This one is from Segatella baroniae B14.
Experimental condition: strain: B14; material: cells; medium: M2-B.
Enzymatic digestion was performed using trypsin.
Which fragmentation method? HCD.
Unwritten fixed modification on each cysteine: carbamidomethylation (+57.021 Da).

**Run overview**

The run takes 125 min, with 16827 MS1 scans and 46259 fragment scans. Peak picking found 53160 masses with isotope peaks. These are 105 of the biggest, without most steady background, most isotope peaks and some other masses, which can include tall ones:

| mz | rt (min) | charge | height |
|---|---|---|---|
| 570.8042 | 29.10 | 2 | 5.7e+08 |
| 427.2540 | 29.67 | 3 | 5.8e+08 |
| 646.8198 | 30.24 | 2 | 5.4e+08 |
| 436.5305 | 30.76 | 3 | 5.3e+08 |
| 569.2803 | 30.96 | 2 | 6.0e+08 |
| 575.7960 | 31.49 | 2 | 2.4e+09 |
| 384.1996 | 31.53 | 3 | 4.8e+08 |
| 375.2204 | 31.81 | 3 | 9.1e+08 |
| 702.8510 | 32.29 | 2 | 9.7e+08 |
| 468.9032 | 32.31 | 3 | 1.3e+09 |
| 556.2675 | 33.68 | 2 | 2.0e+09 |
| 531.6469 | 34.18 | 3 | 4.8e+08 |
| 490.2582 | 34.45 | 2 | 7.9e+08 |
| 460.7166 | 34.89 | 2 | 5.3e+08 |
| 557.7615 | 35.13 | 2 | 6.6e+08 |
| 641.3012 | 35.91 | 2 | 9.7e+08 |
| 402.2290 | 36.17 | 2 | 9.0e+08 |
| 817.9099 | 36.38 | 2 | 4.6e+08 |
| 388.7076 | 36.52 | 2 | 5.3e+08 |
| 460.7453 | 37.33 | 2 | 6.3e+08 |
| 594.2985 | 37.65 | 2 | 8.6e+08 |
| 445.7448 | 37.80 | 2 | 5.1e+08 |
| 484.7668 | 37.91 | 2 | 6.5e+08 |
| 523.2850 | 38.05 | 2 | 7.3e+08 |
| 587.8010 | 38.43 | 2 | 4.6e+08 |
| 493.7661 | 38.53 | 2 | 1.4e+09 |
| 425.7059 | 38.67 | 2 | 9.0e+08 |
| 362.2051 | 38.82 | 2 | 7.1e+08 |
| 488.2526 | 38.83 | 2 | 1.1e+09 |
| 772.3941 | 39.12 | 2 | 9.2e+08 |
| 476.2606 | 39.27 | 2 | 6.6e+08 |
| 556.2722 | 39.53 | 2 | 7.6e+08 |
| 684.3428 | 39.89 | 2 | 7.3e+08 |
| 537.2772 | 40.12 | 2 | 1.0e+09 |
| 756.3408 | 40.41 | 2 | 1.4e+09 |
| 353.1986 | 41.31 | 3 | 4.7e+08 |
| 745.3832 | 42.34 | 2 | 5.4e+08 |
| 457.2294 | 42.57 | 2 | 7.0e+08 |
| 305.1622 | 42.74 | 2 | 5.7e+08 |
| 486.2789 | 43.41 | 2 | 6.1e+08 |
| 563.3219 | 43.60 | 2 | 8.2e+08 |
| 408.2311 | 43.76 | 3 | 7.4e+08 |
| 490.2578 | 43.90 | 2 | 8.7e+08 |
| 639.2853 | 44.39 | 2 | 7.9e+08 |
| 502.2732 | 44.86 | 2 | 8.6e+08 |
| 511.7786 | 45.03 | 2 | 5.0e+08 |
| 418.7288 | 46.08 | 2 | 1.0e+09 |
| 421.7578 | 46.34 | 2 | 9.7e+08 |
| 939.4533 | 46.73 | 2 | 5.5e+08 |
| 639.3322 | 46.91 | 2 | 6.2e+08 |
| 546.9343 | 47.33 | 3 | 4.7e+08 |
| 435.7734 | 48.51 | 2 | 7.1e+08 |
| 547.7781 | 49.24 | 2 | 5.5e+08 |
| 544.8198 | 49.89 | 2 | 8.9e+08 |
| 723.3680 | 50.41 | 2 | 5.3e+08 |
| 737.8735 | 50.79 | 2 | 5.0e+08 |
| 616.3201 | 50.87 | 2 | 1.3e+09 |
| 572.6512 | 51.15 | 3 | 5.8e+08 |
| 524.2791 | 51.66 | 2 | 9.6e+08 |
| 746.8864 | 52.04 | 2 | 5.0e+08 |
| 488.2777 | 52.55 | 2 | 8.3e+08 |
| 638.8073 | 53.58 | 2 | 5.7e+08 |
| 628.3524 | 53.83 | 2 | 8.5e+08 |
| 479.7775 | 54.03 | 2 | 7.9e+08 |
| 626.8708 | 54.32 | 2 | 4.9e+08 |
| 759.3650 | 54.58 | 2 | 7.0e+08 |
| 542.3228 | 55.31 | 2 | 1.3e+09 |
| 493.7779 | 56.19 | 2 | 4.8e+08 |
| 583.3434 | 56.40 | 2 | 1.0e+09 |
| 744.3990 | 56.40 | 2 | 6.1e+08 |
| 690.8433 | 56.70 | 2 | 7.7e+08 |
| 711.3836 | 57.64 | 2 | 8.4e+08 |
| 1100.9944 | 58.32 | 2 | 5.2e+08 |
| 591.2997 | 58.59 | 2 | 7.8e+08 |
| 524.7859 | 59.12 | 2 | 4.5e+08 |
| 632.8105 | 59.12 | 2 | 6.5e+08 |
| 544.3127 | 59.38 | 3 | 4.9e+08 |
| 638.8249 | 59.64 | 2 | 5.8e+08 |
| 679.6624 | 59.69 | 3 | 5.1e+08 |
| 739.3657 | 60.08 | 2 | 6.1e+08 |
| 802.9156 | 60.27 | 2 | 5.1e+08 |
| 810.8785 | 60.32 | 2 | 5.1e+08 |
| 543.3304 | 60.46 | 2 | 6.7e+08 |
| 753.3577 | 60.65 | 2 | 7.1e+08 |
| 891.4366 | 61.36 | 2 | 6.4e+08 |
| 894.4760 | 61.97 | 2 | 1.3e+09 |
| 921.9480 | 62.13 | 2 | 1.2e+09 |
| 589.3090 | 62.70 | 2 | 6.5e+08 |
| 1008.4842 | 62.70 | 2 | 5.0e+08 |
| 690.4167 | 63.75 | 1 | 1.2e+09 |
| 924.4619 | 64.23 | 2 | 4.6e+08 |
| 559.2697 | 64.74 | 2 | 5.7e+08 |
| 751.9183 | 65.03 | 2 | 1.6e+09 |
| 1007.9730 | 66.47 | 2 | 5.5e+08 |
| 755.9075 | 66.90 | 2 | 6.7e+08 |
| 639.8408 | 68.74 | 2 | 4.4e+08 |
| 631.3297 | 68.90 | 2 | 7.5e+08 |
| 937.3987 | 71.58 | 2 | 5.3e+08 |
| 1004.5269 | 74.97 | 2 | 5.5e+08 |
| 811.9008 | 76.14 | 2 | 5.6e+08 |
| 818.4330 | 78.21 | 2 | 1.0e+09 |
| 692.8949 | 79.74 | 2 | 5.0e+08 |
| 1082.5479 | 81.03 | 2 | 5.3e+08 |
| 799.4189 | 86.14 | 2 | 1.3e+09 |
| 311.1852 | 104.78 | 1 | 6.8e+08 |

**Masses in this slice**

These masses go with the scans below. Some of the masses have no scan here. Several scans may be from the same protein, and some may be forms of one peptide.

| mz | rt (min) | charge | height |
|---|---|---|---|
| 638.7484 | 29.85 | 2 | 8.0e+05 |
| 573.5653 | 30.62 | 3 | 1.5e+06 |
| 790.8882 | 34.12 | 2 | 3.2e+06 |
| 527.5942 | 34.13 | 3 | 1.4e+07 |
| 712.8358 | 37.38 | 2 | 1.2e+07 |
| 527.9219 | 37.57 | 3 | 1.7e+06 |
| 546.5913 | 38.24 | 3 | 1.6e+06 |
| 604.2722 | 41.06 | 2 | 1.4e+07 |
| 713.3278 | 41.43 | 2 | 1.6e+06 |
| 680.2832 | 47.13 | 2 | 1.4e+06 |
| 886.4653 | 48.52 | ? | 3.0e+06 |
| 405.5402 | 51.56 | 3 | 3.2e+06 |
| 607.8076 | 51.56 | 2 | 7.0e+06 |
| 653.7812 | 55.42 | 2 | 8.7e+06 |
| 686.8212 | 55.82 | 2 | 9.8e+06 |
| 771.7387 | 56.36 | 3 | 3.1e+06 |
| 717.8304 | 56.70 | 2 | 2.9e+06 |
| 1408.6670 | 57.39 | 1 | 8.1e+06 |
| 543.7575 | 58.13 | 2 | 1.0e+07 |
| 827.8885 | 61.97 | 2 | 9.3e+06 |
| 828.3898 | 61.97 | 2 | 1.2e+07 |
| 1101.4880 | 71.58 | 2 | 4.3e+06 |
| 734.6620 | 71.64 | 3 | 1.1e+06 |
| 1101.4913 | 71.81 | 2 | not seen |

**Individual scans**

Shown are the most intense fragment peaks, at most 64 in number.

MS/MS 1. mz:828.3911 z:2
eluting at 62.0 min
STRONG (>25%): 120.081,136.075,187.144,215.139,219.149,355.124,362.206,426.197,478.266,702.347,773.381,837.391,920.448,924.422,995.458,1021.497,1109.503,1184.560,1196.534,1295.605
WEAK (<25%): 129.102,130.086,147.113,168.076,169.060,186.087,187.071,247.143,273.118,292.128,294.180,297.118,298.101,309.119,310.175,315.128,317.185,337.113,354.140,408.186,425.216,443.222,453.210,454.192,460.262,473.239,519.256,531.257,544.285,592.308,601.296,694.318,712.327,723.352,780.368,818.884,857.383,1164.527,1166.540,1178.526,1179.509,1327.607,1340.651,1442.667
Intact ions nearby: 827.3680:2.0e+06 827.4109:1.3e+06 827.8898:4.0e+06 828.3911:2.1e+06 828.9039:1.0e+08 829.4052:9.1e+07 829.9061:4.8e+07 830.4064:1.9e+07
Annotation: y1 +K 147.11; y2 +Y 310.18; y3 +Y 473.24; y5 +GA 601.30; y6 +T 702.35; y7 +A 773.38; y8 +F 920.45; y9 +T 1021.50; y10 +Y 1184.56; y12 +GV 1340.65; b2 +QG 186.09; b3 +E 315.13; y1-H2O 129.10; y1-NH3 130.09; y10-H2O 1166.54; b2-H2O 168.08; b2-NH3 169.06; b3-H2O 297.12; b3-NH3 298.10; b4-H2O 354.14; b4-NH3 355.12; b5-H2O 453.21; b5-NH3 454.19; b12-H2O 1164.53; precursor-H2O++ 818.88; GAY internal 292.13; Imm-F 120.08; Imm-Y 136.08
Candidate: QGEGVYTFATGAYYK as its M+1 isotope [0.99]
Source protein: Phosphatidylinositol-4-phosphate 5-kinase (PBR_2623, D8DYX8, Segatella baroniae)

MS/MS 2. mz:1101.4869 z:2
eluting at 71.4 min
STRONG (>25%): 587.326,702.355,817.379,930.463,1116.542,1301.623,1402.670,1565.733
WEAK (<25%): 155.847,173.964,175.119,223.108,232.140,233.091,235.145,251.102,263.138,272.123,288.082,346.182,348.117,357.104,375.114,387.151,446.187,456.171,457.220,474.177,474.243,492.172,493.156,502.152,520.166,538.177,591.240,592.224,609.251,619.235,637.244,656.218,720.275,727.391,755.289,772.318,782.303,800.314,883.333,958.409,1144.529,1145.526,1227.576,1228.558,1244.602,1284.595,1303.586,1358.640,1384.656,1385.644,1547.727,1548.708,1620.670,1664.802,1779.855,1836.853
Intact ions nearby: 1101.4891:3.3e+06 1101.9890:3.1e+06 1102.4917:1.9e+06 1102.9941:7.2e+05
Annotation: y1 +R 175.12; y2 +G 232.14; y3 +N 346.18; y4 +Q 474.24; y5 +I 587.33; y6 +D 702.36; y7 +D 817.38; y8 +L 930.46; y9 +W 1116.54; y10 +Q 1244.60; y11 +G 1301.62; y12 +T 1402.67; y13 +Y 1565.73; y14 +V 1664.80; y16 +GD 1836.85; b2 +YS 251.10; b5 +DGD 538.18; b6 +V 637.24; b7 +Y 800.31; y4-NH3 457.22; y10-NH3 1227.58; y11-NH3 1284.60; y12-H2O 1384.66; y12-NH3 1385.64; y13-H2O 1547.73; y13-NH3 1548.71; b2-H2O 233.09; b3-H2O 348.12; b5-H2O 520.17; b6-H2O 619.24; b7-H2O 782.30; a2 223.11; a6 609.25; a7 772.32; VY-CO internal 235.15; VY internal 263.14; GDV internal 272.12; DGD internal 288.08; SDGD internal 375.11; DGDV internal 387.15
Candidate: YSDGDVYTGQWLDDIQNGR [0.99]
Source protein: Phosphatidylinositol-4-phosphate 5-kinase (PBR_2623, D8DYX8, Segatella baroniae)

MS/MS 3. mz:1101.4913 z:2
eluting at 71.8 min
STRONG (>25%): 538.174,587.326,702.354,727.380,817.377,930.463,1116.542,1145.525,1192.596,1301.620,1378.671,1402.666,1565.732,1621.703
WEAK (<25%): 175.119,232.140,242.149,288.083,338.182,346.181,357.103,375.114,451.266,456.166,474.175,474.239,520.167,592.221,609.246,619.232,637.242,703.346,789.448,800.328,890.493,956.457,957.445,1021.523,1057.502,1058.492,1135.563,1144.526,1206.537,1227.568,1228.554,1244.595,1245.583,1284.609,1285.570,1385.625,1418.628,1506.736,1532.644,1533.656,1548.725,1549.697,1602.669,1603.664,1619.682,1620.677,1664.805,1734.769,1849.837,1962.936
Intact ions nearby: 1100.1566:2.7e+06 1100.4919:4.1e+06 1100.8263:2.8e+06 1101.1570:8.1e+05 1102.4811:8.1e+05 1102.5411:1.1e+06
Same precursor as scan 2 and at about the same time. The peaks in common include that scan's y7, y8, y9, y10, y11, y12, y13 and y14.
Annotation: y1 +R 175.12; y2 +G 232.14; y3 +N 346.18; y4 +Q 474.24; y5 +I 587.33; y6 +D 702.35; y7 +D 817.38; y8 +L 930.46; y9 +W 1116.54; y10 +Q 1244.60; y11 +G 1301.62; y12 +T 1402.67; y13 +Y 1565.73; y14 +V 1664.81; b5 538.17; b6 +V 637.24; y10-NH3 1227.57; y11-NH3 1284.61; b5-H2O 520.17; b6-H2O 619.23; a6 609.25; IQ internal 242.15; DGD internal 288.08; SDGD internal 375.11
Candidate: YSDGDVYTGQWLDDIQNGR [0.99]
Source protein: Phosphatidylinositol-4-phosphate 5-kinase (PBR_2623, D8DYX8, Segatella baroniae)

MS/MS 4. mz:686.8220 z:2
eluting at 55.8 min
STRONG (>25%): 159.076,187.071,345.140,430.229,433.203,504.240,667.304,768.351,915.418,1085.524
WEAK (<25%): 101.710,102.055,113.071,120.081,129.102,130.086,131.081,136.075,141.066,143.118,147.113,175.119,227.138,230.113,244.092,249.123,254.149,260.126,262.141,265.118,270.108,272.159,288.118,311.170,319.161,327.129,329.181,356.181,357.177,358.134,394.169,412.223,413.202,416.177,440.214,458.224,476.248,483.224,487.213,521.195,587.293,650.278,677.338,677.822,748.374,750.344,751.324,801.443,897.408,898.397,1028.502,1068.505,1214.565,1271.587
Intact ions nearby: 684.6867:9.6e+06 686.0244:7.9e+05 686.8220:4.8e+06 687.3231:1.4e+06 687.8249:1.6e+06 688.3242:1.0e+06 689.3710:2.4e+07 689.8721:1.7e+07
Annotation: y1 +K 147.11; y2 +D 262.14; y3 +G 319.16; y4 +N 433.20; y5 +A 504.24; y6 +Y 667.30; y7 +T 768.35; y8 +F 915.42; y9 +I 1028.50; y10 +G 1085.52; y11 +E 1214.57; y12 +G 1271.59; b2 +TG 159.08; b3 +E 288.12; b4 +G 345.14; b5 +I 458.22; y1-H2O 129.10; y1-NH3 130.09; y4-NH3 416.18; y5-NH3 487.21; y6-NH3 650.28; y7-H2O 750.34; y7-NH3 751.32; y8-H2O 897.41; y8-NH3 898.40; y10-NH3 1068.51; b2-H2O 141.07; b3-H2O 270.11; b4-H2O 327.13; b5-H2O 440.21; a2 131.08; a3 260.13; a5 430.23; precursor-H2O++ 677.82; GE internal 187.07; GEG internal 244.09; FT internal 249.12; TY internal 265.12; GEGI internal 357.18; ANGD internal 358.13; FTYA internal 483.22; Imm-E 102.06; Imm-F 120.08; Imm-Y 136.08
Candidate: TGEGIFTYANGDK [0.99]
Source protein: Phosphatidylinositol-4-phosphate 5-kinase (PBR_2623, D8DYX8, Segatella baroniae)

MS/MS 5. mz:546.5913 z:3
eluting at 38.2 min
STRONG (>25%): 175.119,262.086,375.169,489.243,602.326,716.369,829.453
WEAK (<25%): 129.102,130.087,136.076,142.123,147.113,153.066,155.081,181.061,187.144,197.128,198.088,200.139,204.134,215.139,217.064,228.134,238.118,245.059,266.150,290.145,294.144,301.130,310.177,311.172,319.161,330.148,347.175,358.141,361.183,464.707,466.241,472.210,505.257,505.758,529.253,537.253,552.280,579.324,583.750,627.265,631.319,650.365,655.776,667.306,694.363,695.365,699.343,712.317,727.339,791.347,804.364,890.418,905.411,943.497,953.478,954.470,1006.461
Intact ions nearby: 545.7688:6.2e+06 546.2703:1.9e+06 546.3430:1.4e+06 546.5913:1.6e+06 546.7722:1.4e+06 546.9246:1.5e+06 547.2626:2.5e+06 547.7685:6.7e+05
Annotation: y1 +K 147.11; y2 +Y 310.18; y5 +GGQ 552.28; y6 +D 667.31; y7 +H 804.36; y8 +T 905.41; y9 +T 1006.46; y10++ +C 583.75; y11++ +S 627.27; y12++ +G 655.78; y13++ +L 712.32; b2 +IT 215.14; y1-H2O 129.10; y1-NH3 130.09; b2-H2O 197.13; a2 187.14; Imm-Y 136.08
Candidate: ITLGSCTTHDGGQYK [0.99]
Source protein: Phosphatidylinositol-4-phosphate 5-kinase (PBR_2623, D8DYX8, Segatella baroniae)

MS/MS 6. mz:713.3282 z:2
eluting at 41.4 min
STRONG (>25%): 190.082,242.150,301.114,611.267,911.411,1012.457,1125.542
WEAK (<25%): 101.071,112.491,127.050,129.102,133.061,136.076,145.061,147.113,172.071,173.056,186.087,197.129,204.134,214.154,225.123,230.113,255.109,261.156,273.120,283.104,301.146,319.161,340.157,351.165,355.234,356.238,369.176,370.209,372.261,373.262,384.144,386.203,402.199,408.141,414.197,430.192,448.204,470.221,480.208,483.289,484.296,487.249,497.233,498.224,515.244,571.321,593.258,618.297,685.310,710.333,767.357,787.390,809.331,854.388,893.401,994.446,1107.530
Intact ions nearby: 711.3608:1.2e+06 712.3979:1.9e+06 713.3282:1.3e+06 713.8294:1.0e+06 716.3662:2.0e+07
Annotation: y1 +K 147.11; y2 +G 204.13; y3 +D 319.16; y4 +E 448.20; y5 +Y 611.27; y6 +V 710.33; y7 +G 767.36; y8 +S 854.39; y9 +G 911.41; y10 +T 1012.46; y11 +I 1125.54; b2 +N[Deamidated]G 173.06; b3 +Q 301.11; b4 +I 414.20; b5 +T 515.24; y1-H2O 129.10; y3-H2O 301.15; y4-H2O 430.19; y5-H2O 593.26; y9-H2O 893.40; y10-H2O 994.45; y11-H2O 1107.53; y12-H2O++ 618.30; b3-H2O 283.10; b5-H2O 497.23; b5-NH3 498.22; a2 145.06; a3 273.12; a4 386.20; a5 487.25; GQ internal 186.09; QI-CO internal 214.15; QI internal 242.15; YED internal 408.14; Imm-Q 101.07; Imm-Y 136.08
Candidate: N[Deamidated]GQITGSGVYEDGK [0.98]
Source protein: Phosphatidylinositol-4-phosphate 5-kinase (PBR_2623, D8DYX8, Segatella baroniae)

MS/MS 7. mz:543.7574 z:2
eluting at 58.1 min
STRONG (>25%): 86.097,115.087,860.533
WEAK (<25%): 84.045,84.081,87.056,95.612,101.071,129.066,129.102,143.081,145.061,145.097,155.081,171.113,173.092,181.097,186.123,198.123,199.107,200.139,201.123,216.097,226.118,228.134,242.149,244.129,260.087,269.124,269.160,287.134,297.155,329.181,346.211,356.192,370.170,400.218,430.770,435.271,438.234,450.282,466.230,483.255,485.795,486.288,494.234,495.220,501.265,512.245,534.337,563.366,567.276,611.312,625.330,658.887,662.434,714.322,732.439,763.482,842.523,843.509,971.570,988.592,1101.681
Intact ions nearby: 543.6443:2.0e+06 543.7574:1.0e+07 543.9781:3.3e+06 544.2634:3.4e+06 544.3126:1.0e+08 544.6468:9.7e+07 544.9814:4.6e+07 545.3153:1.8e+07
Annotation: y4 438.23; y5 +E 567.28; b2 +SG 145.06; b3 +D 260.09; y1-H2O 129.10; Imm-E-H2O 84.05; Imm-K-NH3 84.08; Imm-L/I 86.10
Candidate: SGDIFEGSFK [0.90]
Source protein: Phosphatidylinositol-4-phosphate 5-kinase (PBR_2623, D8DYX8, Segatella baroniae)

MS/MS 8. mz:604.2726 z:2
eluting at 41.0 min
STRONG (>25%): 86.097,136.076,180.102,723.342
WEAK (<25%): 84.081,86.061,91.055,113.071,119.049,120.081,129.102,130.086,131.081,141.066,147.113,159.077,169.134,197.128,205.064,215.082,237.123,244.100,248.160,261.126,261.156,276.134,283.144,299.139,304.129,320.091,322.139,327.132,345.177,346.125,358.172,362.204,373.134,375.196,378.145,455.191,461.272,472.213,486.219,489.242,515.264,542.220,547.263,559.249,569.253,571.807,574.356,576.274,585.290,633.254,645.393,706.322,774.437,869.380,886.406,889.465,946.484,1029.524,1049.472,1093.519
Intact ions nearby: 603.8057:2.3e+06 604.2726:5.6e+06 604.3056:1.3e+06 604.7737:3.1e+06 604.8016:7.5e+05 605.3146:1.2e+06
Annotation: y1 +K 147.11; y2 +N 261.16; y3 +N 375.20; y4 +N 489.24; y5 +S 576.27; y6 +F 723.34; y7 +Y 886.41; y8 +Y 1049.47; b2 +GT 159.08; b3 +Y 322.14; y1-H2O 129.10; y1-NH3 130.09; y3-NH3 358.17; y4-NH3 472.21; y5-NH3 559.25; y6-NH3 706.32; y7-NH3 869.38; b2-H2O 141.07; b3-H2O 304.13; a2 131.08; YY-CO internal 299.14; YY internal 327.13; Imm-K-NH3 84.08; Imm-F 120.08; Imm-Y 136.08
Candidate: GTYYFSNNNK [0.99]
Source protein: Phosphatidylinositol-4-phosphate 5-kinase (PBR_2623, D8DYX8, Segatella baroniae)
Likely also present: IM[Oxidation]GDEALVNTK (2+), giving y2 248.16; b2 261.13; y3 362.20; y4 461.27; y5 574.36; b6 633.25; y6 645.39; y7 774.44; y8 889.47; y9 946.48; y10 1093.52

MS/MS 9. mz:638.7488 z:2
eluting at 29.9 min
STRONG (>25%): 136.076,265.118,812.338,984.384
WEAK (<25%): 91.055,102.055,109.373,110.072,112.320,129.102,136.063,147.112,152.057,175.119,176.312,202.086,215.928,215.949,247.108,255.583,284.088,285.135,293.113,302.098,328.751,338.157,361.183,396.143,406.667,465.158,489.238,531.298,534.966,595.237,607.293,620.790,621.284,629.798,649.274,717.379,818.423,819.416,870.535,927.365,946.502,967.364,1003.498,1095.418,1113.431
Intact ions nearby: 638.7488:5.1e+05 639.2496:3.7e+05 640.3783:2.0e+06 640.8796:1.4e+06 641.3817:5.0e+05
Annotation: y1 +R 175.12; y3 +GE 361.18; y4 +Q 489.24; y5 +C 649.27; y6 +Y 812.34; y6++ 406.67; y7 +D 927.37; y8 +G 984.38; y9 +E 1113.43; b2 +YE 293.11; b4 +GD 465.16; y8-NH3 967.36; y9-H2O 1095.42; a2 265.12; EGD-H2O internal 284.09; EGD internal 302.10; Imm-E 102.06; Imm-Y 136.08
Candidate: YEGDYCQGER [0.99]
Source protein: Phosphatidylinositol-4-phosphate 5-kinase (PBR_2623, D8DYX8, Segatella baroniae)

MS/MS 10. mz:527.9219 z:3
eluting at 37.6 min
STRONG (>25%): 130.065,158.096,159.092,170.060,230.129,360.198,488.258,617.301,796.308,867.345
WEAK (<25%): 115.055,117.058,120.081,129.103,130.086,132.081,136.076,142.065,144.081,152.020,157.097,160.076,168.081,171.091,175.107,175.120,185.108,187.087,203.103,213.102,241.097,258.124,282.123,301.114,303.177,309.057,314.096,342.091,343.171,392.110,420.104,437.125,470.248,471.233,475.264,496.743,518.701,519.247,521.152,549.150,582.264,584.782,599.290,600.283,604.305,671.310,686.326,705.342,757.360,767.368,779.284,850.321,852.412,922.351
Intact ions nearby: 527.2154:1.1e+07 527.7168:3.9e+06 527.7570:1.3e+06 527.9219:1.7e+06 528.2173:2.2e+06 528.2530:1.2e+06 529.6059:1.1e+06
Annotation: y1 +R 175.12; y4 +DGK 475.26; y5 +E 604.31; y6 +Y 767.37; y11++ 584.78; b3 +N[Deamidated]GQ 301.11; y9-H2O++ 496.74; Imm-Y 136.08
Candidate: N[Deamidated]GQITGSGVYEDGKR [0.40]
Source protein: Phosphatidylinositol-4-phosphate 5-kinase (PBR_2623, D8DYX8, Segatella baroniae), if the peptide is right

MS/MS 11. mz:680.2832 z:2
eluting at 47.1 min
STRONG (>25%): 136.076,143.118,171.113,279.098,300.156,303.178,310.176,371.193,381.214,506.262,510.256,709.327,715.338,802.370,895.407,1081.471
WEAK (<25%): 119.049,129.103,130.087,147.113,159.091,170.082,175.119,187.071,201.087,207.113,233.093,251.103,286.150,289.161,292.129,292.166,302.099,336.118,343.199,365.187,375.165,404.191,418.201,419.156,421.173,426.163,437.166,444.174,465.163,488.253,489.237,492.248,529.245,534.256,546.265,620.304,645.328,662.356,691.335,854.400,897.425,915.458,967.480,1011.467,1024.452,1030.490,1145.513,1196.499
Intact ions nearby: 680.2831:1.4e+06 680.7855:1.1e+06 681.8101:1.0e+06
Annotation: y1 +R 175.12; y2 +Q 303.18; y3 +D 418.20; y4 +Q 546.27; y5 +Y 709.33; y6 +W 895.41; y7 +E 1024.45; y8 +G 1081.47; y9 +D 1196.50; b2 +YD 279.10; b3 +G 336.12; b4 +E 465.16; y2-NH3 286.15; a2 251.10; a4 437.17; DGE internal 302.10; Imm-Y 136.08; Imm-W 159.09
Candidate: YDGEWYQDQR [0.99]
Source protein: Phosphatidylinositol-4-phosphate 5-kinase (PBR_2623, D8DYX8, Segatella baroniae)

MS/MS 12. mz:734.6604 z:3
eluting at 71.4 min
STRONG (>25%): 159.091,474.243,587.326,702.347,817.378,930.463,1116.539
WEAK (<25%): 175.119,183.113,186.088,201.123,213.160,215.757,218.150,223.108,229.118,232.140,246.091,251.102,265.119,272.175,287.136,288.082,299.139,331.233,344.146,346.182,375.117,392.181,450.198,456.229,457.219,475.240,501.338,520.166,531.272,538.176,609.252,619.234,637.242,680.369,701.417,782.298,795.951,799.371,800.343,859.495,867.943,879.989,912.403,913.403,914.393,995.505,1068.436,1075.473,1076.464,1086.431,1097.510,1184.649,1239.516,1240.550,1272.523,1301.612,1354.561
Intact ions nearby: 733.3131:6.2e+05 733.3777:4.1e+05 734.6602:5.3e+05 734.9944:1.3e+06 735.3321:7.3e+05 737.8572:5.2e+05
Same neutral mass as scan 2, at another charge and at about the same time. Shared peaks include scan 2's y3, y4, y5, y6, y7, y8, y9 and y11.
Annotation: y1 +R 175.12; y2 +G 232.14; y3 +N 346.18; y4 +Q 474.24; y5 +I 587.33; y6 +D 702.35; y7 +D 817.38; y8 +L 930.46; y9 +W 1116.54; y11 +GQ 1301.61; b2 +YS 251.10; b5 +DGD 538.18; b6 +V 637.24; b10 1086.43; b11 +W 1272.52; y4-H2O 456.23; y4-NH3 457.22; y7-H2O 799.37; y7-NH3 800.34; b5-H2O 520.17; b6-H2O 619.23; b7-H2O 782.30; b10-H2O 1068.44; a2 223.11; a6 609.25; GQ internal 186.09; LD-CO internal 201.12; LD internal 229.12; YT internal 265.12; TGQ internal 287.14; DGD internal 288.08; LDD internal 344.15; SDGD internal 375.12; YTGQ internal 450.20; Imm-W 159.09
Candidate: YSDGDVYTGQWLDDIQNGR [0.99]
Source protein: Phosphatidylinositol-4-phosphate 5-kinase (PBR_2623, D8DYX8, Segatella baroniae)

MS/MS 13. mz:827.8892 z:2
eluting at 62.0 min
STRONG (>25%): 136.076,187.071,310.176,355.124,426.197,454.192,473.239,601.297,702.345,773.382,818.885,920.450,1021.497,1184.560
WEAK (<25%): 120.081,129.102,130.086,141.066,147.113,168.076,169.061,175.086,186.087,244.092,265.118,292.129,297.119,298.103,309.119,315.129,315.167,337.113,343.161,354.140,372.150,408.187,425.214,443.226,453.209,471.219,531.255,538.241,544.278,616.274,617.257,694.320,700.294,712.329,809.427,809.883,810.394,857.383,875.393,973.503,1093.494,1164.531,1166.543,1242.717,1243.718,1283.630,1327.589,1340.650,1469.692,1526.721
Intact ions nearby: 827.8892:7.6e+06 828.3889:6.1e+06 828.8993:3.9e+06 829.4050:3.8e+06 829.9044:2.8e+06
Annotation: y1 +K 147.11; y2 +Y 310.18; y3 +Y 473.24; y4 +A 544.28; y5 +G 601.30; y6 +T 702.35; y7 +A 773.38; y8 +F 920.45; y9 +T 1021.50; y10 +Y 1184.56; y11 +V 1283.63; y12 +G 1340.65; y13 +E 1469.69; y14 +G 1526.72; b2 +QG 186.09; b3 +E 315.13; b4 +G 372.15; b5 +V 471.22; y1-H2O 129.10; y1-NH3 130.09; y10-H2O 1166.54; b2-H2O 168.08; b2-NH3 169.06; b3-H2O 297.12; b3-NH3 298.10; b4-H2O 354.14; b4-NH3 355.12; b5-H2O 453.21; b5-NH3 454.19; b6-H2O 616.27; b6-NH3 617.26; b11-H2O 1093.49; b12-H2O 1164.53; b13-H2O 1327.59; a5 443.23; precursor-H2O++ 818.89; GE internal 187.07; GEG internal 244.09; YT internal 265.12; GAY internal 292.13; GEGV internal 343.16; Imm-F 120.08; Imm-Y 136.08
Candidate: QGEGVYTFATGAYYK [0.99]
Source protein: Phosphatidylinositol-4-phosphate 5-kinase (PBR_2623, D8DYX8, Segatella baroniae)

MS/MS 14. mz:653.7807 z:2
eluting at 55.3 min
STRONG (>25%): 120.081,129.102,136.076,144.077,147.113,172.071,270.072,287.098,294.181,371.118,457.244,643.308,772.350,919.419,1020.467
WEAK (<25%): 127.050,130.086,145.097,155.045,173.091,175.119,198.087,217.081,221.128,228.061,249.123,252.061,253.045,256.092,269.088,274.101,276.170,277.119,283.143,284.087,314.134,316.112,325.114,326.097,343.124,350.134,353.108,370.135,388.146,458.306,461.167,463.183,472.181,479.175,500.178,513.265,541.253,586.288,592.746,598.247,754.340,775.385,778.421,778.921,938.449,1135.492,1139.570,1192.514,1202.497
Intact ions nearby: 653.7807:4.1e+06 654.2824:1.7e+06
Annotation: y1 +K 147.11; y2 +F 294.18; y3 +Y 457.24; y4 +E 586.29; y5 +G 643.31; y6 +E 772.35; y7 +F 919.42; y8 +T 1020.47; y9 +D 1135.49; y10 +G 1192.51; b2 +NG 172.07; b3 +D 287.10; b4 +T 388.15; y1-H2O 129.10; y1-NH3 130.09; y2-H2O 276.17; y6-H2O 754.34; b2-NH3 155.05; b3-H2O 269.09; b3-NH3 270.07; b4-H2O 370.14; b4-NH3 371.12; a2 144.08; DT internal 217.08; TF-CO internal 221.13; TF internal 249.12; GDT-H2O internal 256.09; GDT internal 274.10; FE internal 277.12; EGE internal 316.11; GEY internal 350.13; FEGE internal 463.18; EGEY internal 479.18; Imm-F 120.08; Imm-Y 136.08
Candidate: NGDTFEGEYFK [0.99]
Source protein: Phosphatidylinositol-4-phosphate 5-kinase (PBR_2623, D8DYX8, Segatella baroniae)

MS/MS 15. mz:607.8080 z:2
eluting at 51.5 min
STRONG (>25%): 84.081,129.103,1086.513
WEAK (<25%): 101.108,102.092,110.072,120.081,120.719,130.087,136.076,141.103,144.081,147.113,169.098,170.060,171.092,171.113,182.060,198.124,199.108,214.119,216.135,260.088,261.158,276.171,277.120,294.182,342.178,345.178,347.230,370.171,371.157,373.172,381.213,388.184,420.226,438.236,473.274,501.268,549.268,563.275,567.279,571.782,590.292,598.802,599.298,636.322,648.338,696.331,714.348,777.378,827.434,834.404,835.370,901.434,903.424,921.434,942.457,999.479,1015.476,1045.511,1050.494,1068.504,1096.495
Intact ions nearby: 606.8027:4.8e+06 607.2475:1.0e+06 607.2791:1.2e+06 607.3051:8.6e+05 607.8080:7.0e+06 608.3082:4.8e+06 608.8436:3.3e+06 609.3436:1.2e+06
Against scan 7, this peptide measures about 128.10 Da heavier. The peaks in common include scan 7's y4 and y5. Shifted by that mass: that scan's b3 to 388.18 (b4 here).
Annotation: y1 +K 147.11; y2 +F 294.18; y3 +S 381.21; y4 +G 438.24; y5 +E 567.28; y6 +F 714.35; y7 +I 827.43; y8 +D 942.46; y9 +G 999.48; y10 +S 1086.51; b2 +KS 216.14; b4 +GD 388.18; b5 +I 501.27; b6 +F 648.34; b7 +E 777.38; b8 +G 834.40; b9 +S 921.43; b10 +F 1068.50; y1-H2O 129.10; y1-NH3 130.09; y2-H2O 276.17; y4-H2O 420.23; y5-H2O 549.27; y6-H2O 696.33; b2-H2O 198.12; b2-NH3 199.11; b4-H2O 370.17; b4-NH3 371.16; b9-H2O 903.42; b10-H2O 1050.49; a1 101.11; a5 473.27; precursor-H2O++ 598.80; precursor-NH3++ 599.30; SGD internal 260.09; IF internal 261.16; FE internal 277.12; SGDI internal 373.17; Imm-K-NH3 84.08; Imm-F 120.08
Candidate: KSGDIFEGSFK [0.99]
Source protein: Phosphatidylinositol-4-phosphate 5-kinase (PBR_2623, D8DYX8, Segatella baroniae)

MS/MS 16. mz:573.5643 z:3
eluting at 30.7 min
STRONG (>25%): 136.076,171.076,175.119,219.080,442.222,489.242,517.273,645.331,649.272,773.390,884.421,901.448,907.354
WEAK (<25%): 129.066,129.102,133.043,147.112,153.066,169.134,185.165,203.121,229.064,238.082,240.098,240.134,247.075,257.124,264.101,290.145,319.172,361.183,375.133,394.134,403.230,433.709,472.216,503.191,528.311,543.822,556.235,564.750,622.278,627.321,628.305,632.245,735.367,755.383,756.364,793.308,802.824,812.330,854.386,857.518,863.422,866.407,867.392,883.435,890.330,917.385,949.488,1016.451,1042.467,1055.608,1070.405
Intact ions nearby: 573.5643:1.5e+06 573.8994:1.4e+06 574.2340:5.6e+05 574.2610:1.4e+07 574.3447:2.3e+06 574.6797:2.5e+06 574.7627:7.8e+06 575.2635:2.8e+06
Compared with scan 9, the neutral mass is about 442.19 Da heavier. Shared peaks include that scan's y1, y3, y4, y5 and y6. Moved by the same mass: that scan's b4 to 907.35 (b8 here).
Annotation: y1 +R 175.12; y3 +GE 361.18; y4 +Q 489.24; y5 +C 649.27; y6 +Y 812.33; y13++ 802.82; b8 907.35; y4-NH3 472.22; y5-NH3 632.25; b8-NH3 890.33; Imm-C(cam) 133.04; Imm-Y 136.08
Candidate: NGDRYEGDYCQGER [0.90]
Source protein: Phosphatidylinositol-4-phosphate 5-kinase (PBR_2623, D8DYX8, Segatella baroniae)
Likely also present: DMQQQNLDR (2+), giving b2 247.08; y2 290.15; b3 375.13; y3 403.23; b4 503.19; y4 517.27; y5 645.33; y6 773.39; y7 901.45

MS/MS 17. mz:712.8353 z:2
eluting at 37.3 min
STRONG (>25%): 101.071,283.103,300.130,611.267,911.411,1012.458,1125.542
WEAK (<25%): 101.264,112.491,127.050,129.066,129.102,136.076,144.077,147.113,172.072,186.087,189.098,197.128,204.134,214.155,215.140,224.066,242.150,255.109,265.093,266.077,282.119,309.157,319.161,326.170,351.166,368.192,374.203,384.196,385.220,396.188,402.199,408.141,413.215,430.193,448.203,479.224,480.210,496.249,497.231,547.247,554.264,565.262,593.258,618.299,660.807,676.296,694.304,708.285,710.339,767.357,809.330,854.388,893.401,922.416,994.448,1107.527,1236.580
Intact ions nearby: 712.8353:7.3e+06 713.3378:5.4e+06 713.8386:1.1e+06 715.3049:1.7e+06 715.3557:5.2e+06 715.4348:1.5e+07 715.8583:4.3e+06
Relative to scan 6, the neutral mass is about 0.99 Da lighter. Recurring here: scan 6's y4, y5, y6, y7, y8, y9, y10 and y11. Moved by the same mass: scan 6's b2 to 172.07, b3 to 300.13, b4 to 413.22.
Annotation: y1 +K 147.11; y2 +G 204.13; y3 +D 319.16; y4 +E 448.20; y5 +Y 611.27; y6 +V 710.34; y7 +G 767.36; y8 +S 854.39; y9 +G 911.41; y10 +T 1012.46; y11 +I 1125.54; b2 +NG 172.07; b3 +Q 300.13; b4 +I 413.22; y1-H2O 129.10; y4-H2O 430.19; y5-H2O 593.26; y9-H2O 893.40; y10-H2O 994.45; y11-H2O 1107.53; y12-NH3 1236.58; y12-H2O++ 618.30; b3-H2O 282.12; b3-NH3 283.10; b4-NH3 396.19; b5-H2O 496.25; b5-NH3 497.23; a2 144.08; a4 385.22; GQ internal 186.09; IT-H2O internal 197.13; QI-CO internal 214.16; IT internal 215.14; QI internal 242.15; YED internal 408.14; Imm-Q 101.07; Imm-Y 136.08
Candidate: NGQITGSGVYEDGK [0.99]
Source protein: Phosphatidylinositol-4-phosphate 5-kinase (PBR_2623, D8DYX8, Segatella baroniae)

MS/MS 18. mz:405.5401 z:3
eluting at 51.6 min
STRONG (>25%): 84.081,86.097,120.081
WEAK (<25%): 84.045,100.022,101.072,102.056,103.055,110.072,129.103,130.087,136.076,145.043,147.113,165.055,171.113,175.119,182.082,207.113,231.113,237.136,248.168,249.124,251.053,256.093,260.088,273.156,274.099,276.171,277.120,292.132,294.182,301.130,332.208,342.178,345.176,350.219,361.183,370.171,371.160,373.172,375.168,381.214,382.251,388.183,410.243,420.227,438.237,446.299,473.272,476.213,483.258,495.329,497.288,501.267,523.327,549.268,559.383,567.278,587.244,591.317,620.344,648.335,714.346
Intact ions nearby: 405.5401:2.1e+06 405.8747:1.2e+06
Same neutral mass as scan 15, at another charge and at about the same time. Shared peaks include scan 15's b5, b6, y1, y2, y3, y4, y5 and y6.
Annotation: y1 +K 147.11; y2 +F 294.18; y3 +S 381.21; y4 +G 438.24; y5 +E 567.28; y6 +F 714.35; b3 +KSG 273.16; b4 +D 388.18; b5 +I 501.27; b6 +F 648.34; y1-H2O 129.10; y1-NH3 130.09; y2-H2O 276.17; y4-H2O 420.23; y5-H2O 549.27; b4-H2O 370.17; b4-NH3 371.16; b5-H2O 483.26; a5 473.27; a6 620.34; FE-CO internal 249.12; SGD internal 260.09; FE internal 277.12; GSF internal 292.13; SGDI internal 373.17; Imm-E-H2O 84.05; Imm-K-NH3 84.08; Imm-L/I 86.10; Imm-E 102.06; Imm-F 120.08
Candidate: KSGDIFEGSFK [0.99]
Source protein: Phosphatidylinositol-4-phosphate 5-kinase (PBR_2623, D8DYX8, Segatella baroniae)

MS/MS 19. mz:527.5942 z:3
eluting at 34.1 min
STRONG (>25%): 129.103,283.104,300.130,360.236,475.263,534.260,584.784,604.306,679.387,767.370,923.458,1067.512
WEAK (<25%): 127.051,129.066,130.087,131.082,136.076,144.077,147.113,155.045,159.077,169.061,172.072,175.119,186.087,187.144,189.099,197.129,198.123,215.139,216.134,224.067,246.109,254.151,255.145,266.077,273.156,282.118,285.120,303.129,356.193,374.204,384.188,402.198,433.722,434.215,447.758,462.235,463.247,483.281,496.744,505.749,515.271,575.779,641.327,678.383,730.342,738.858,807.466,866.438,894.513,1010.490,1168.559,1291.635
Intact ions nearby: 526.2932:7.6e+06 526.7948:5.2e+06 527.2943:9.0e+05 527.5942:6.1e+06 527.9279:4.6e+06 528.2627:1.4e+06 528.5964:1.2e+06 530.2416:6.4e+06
Compared with scan 17, this peptide measures about 156.10 Da heavier. The peaks in common include scan 17's b2 and b3. Moved by the same mass: scan 17's y2 to 360.24 (y3 here), y3 to 475.26 (y4 here), y4 to 604.31 (y5 here), y5 to 767.37 (y6 here), y6 to 866.44 (y7 here).
Annotation: y1 +R 175.12; y3 +GK 360.24; y4 +D 475.26; y5 +E 604.31; y6 +Y 767.37; y6++ 384.19; y7 +V 866.44; y7++ 433.72; y8 +G 923.46; y8++ 462.24; y9 +S 1010.49; y9++ 505.75; y10 +G 1067.51; y10++ 534.26; y11 +T 1168.56; y11++ 584.78; y12++ +I 641.33; b2 +NG 172.07; b3 +Q 300.13; y9-H2O++ 496.74; y11-H2O++ 575.78; b2-NH3 155.05; b3-H2O 282.12; b3-NH3 283.10; a2 144.08; TG-CO internal 131.08; TG internal 159.08; GQ internal 186.09; IT-CO internal 187.14; IT-H2O internal 197.13; IT internal 215.14; TGS internal 246.11; TGSG internal 303.13; Imm-Y 136.08
Candidate: NGQITGSGVYEDGKR [0.99]
Source protein: Phosphatidylinositol-4-phosphate 5-kinase (PBR_2623, D8DYX8, Segatella baroniae)

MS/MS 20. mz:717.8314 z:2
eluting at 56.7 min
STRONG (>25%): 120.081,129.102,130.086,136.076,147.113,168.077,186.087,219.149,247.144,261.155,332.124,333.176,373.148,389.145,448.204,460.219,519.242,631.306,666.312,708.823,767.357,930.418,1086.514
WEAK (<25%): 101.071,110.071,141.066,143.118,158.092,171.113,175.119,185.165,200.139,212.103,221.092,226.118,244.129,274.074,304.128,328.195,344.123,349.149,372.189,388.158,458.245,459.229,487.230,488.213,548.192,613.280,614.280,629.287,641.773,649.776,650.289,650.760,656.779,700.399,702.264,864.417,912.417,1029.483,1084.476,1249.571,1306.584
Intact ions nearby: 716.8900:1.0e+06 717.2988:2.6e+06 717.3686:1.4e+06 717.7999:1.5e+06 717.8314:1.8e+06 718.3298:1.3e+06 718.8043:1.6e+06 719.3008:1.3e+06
Annotation: y1 +K 147.11; y3 +GE 333.18; y4 +D 448.20; y5 +A 519.24; y6 +F 666.31; y7 +T 767.36; y8 +Y 930.42; y9 +V 1029.48; y10 +G 1086.51; y11 +Y 1249.57; y12 +G 1306.58; b2 +QG 186.09; b3 +Y 349.15; y1-H2O 129.10; y1-NH3 130.09; y8-H2O 912.42; b2-H2O 168.08; b3-NH3 332.12; b4-H2O 388.16; b4-NH3 389.15; b5-H2O 487.23; b5-NH3 488.21; b6-H2O 650.29; b10-H2O 1084.48; a1 101.07; a2 158.09; precursor-H2O++ 708.82; GY internal 221.09; Imm-F 120.08; Imm-Y 136.08
Candidate: QGYGVYTFADGEK [0.99]
Source protein: Phosphatidylinositol-4-phosphate 5-kinase (PBR_2623, D8DYX8, Segatella baroniae)

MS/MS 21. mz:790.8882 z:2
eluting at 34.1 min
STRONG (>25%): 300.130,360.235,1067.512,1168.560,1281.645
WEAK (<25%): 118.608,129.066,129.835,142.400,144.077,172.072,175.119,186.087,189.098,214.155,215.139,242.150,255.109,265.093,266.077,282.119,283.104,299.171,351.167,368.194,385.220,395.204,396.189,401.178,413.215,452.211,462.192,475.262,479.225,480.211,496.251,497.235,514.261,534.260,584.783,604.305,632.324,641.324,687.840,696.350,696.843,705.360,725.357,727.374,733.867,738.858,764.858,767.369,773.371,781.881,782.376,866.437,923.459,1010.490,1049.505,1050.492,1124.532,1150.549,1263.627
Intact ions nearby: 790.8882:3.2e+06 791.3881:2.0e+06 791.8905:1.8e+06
Same neutral mass as scan 19, at another charge and at about the same time. The peaks in common include that scan's y7, y8, y9, y10, y10++, y11, y11++ and y12++.
Annotation: y1 +R 175.12; y3 +GK 360.24; y4 +D 475.26; y5 +E 604.31; y6 +Y 767.37; y7 +V 866.44; y8 +G 923.46; y9 +S 1010.49; y10 +G 1067.51; y10++ 534.26; y11 +T 1168.56; y11++ 584.78; y12 +I 1281.65; y12++ 641.32; y13++ +Q 705.36; y14++ +G 733.87; b2 +NG 172.07; b3 +Q 300.13; b4 +I 413.22; b5 +T 514.26; y10-H2O 1049.51; y10-NH3 1050.49; y11-H2O 1150.55; y12-H2O 1263.63; y12-H2O++ 632.32; y13-H2O++ 696.35; y13-NH3++ 696.84; y14-NH3++ 725.36; b3-H2O 282.12; b3-NH3 283.10; b4-H2O 395.20; b4-NH3 396.19; b5-H2O 496.25; b5-NH3 497.24; a2 144.08; a4 385.22; precursor-H2O++ 781.88; precursor-NH3++ 782.38; GQ internal 186.09; QI-CO internal 214.16; IT internal 215.14; QI internal 242.15; GQI internal 299.17
Candidate: NGQITGSGVYEDGKR [0.99]
Source protein: Phosphatidylinositol-4-phosphate 5-kinase (PBR_2623, D8DYX8, Segatella baroniae)

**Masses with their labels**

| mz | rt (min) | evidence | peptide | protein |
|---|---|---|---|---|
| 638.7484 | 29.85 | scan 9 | YEGDYCQGER | Phosphatidylinositol-4-phosphate 5-kinase (D8DYX8) |
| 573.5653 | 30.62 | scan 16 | NGDRYEGDYCQGER | Phosphatidylinositol-4-phosphate 5-kinase (D8DYX8) |
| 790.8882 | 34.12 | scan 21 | NGQITGSGVYEDGKR | Phosphatidylinositol-4-phosphate 5-kinase (D8DYX8) |
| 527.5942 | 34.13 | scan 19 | NGQITGSGVYEDGKR | Phosphatidylinositol-4-phosphate 5-kinase (D8DYX8) |
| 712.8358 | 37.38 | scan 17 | NGQITGSGVYEDGK | Phosphatidylinositol-4-phosphate 5-kinase (D8DYX8) |
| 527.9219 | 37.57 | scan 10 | N[Deamidated]GQITGSGVYEDGKR (only a guess) | Phosphatidylinositol-4-phosphate 5-kinase (D8DYX8), if the peptide is right |
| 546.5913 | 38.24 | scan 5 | ITLGSCTTHDGGQYK | Phosphatidylinositol-4-phosphate 5-kinase (D8DYX8) |
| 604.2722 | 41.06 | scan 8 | GTYYFSNNNK | Phosphatidylinositol-4-phosphate 5-kinase (D8DYX8) |
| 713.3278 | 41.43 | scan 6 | N[Deamidated]GQITGSGVYEDGK | Phosphatidylinositol-4-phosphate 5-kinase (D8DYX8) |
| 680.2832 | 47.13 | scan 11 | YDGEWYQDQR | Phosphatidylinositol-4-phosphate 5-kinase (D8DYX8) |
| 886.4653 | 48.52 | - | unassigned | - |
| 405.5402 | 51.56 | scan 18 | KSGDIFEGSFK | Phosphatidylinositol-4-phosphate 5-kinase (D8DYX8) |
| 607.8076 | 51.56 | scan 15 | KSGDIFEGSFK | Phosphatidylinositol-4-phosphate 5-kinase (D8DYX8) |
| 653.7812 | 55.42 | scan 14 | NGDTFEGEYFK | Phosphatidylinositol-4-phosphate 5-kinase (D8DYX8) |
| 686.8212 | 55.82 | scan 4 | TGEGIFTYANGDK | Phosphatidylinositol-4-phosphate 5-kinase (D8DYX8) |
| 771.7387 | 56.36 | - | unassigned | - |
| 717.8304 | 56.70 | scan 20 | QGYGVYTFADGEK | Phosphatidylinositol-4-phosphate 5-kinase (D8DYX8) |
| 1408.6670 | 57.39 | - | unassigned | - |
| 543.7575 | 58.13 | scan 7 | SGDIFEGSFK | Phosphatidylinositol-4-phosphate 5-kinase (D8DYX8) |
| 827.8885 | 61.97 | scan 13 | QGEGVYTFATGAYYK | Phosphatidylinositol-4-phosphate 5-kinase (D8DYX8) |
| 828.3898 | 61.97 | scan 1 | QGEGVYTFATGAYYK as its M+1 isotope | Phosphatidylinositol-4-phosphate 5-kinase (D8DYX8) |
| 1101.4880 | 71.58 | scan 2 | YSDGDVYTGQWLDDIQNGR | Phosphatidylinositol-4-phosphate 5-kinase (D8DYX8) |
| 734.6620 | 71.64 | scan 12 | YSDGDVYTGQWLDDIQNGR | Phosphatidylinositol-4-phosphate 5-kinase (D8DYX8) |
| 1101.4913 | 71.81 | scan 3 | YSDGDVYTGQWLDDIQNGR | Phosphatidylinositol-4-phosphate 5-kinase (D8DYX8) |

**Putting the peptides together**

- Scans 1, 2, 3, 4, 5, 6, 7, 8, 9, 11, 12, 13, 14, 15, 16, 17, 18, 19, 20 and 21: 14 peptides of Phosphatidylinositol-4-phosphate 5-kinase (PBR_2623, D8DYX8, Segatella baroniae). These scans cover residues 6-20, 38-48, 52-64, 78-87, 111-135, 174-192, 199-225, 267-277 and 337-351 of its 354 residues. Scan 10 may belong here too.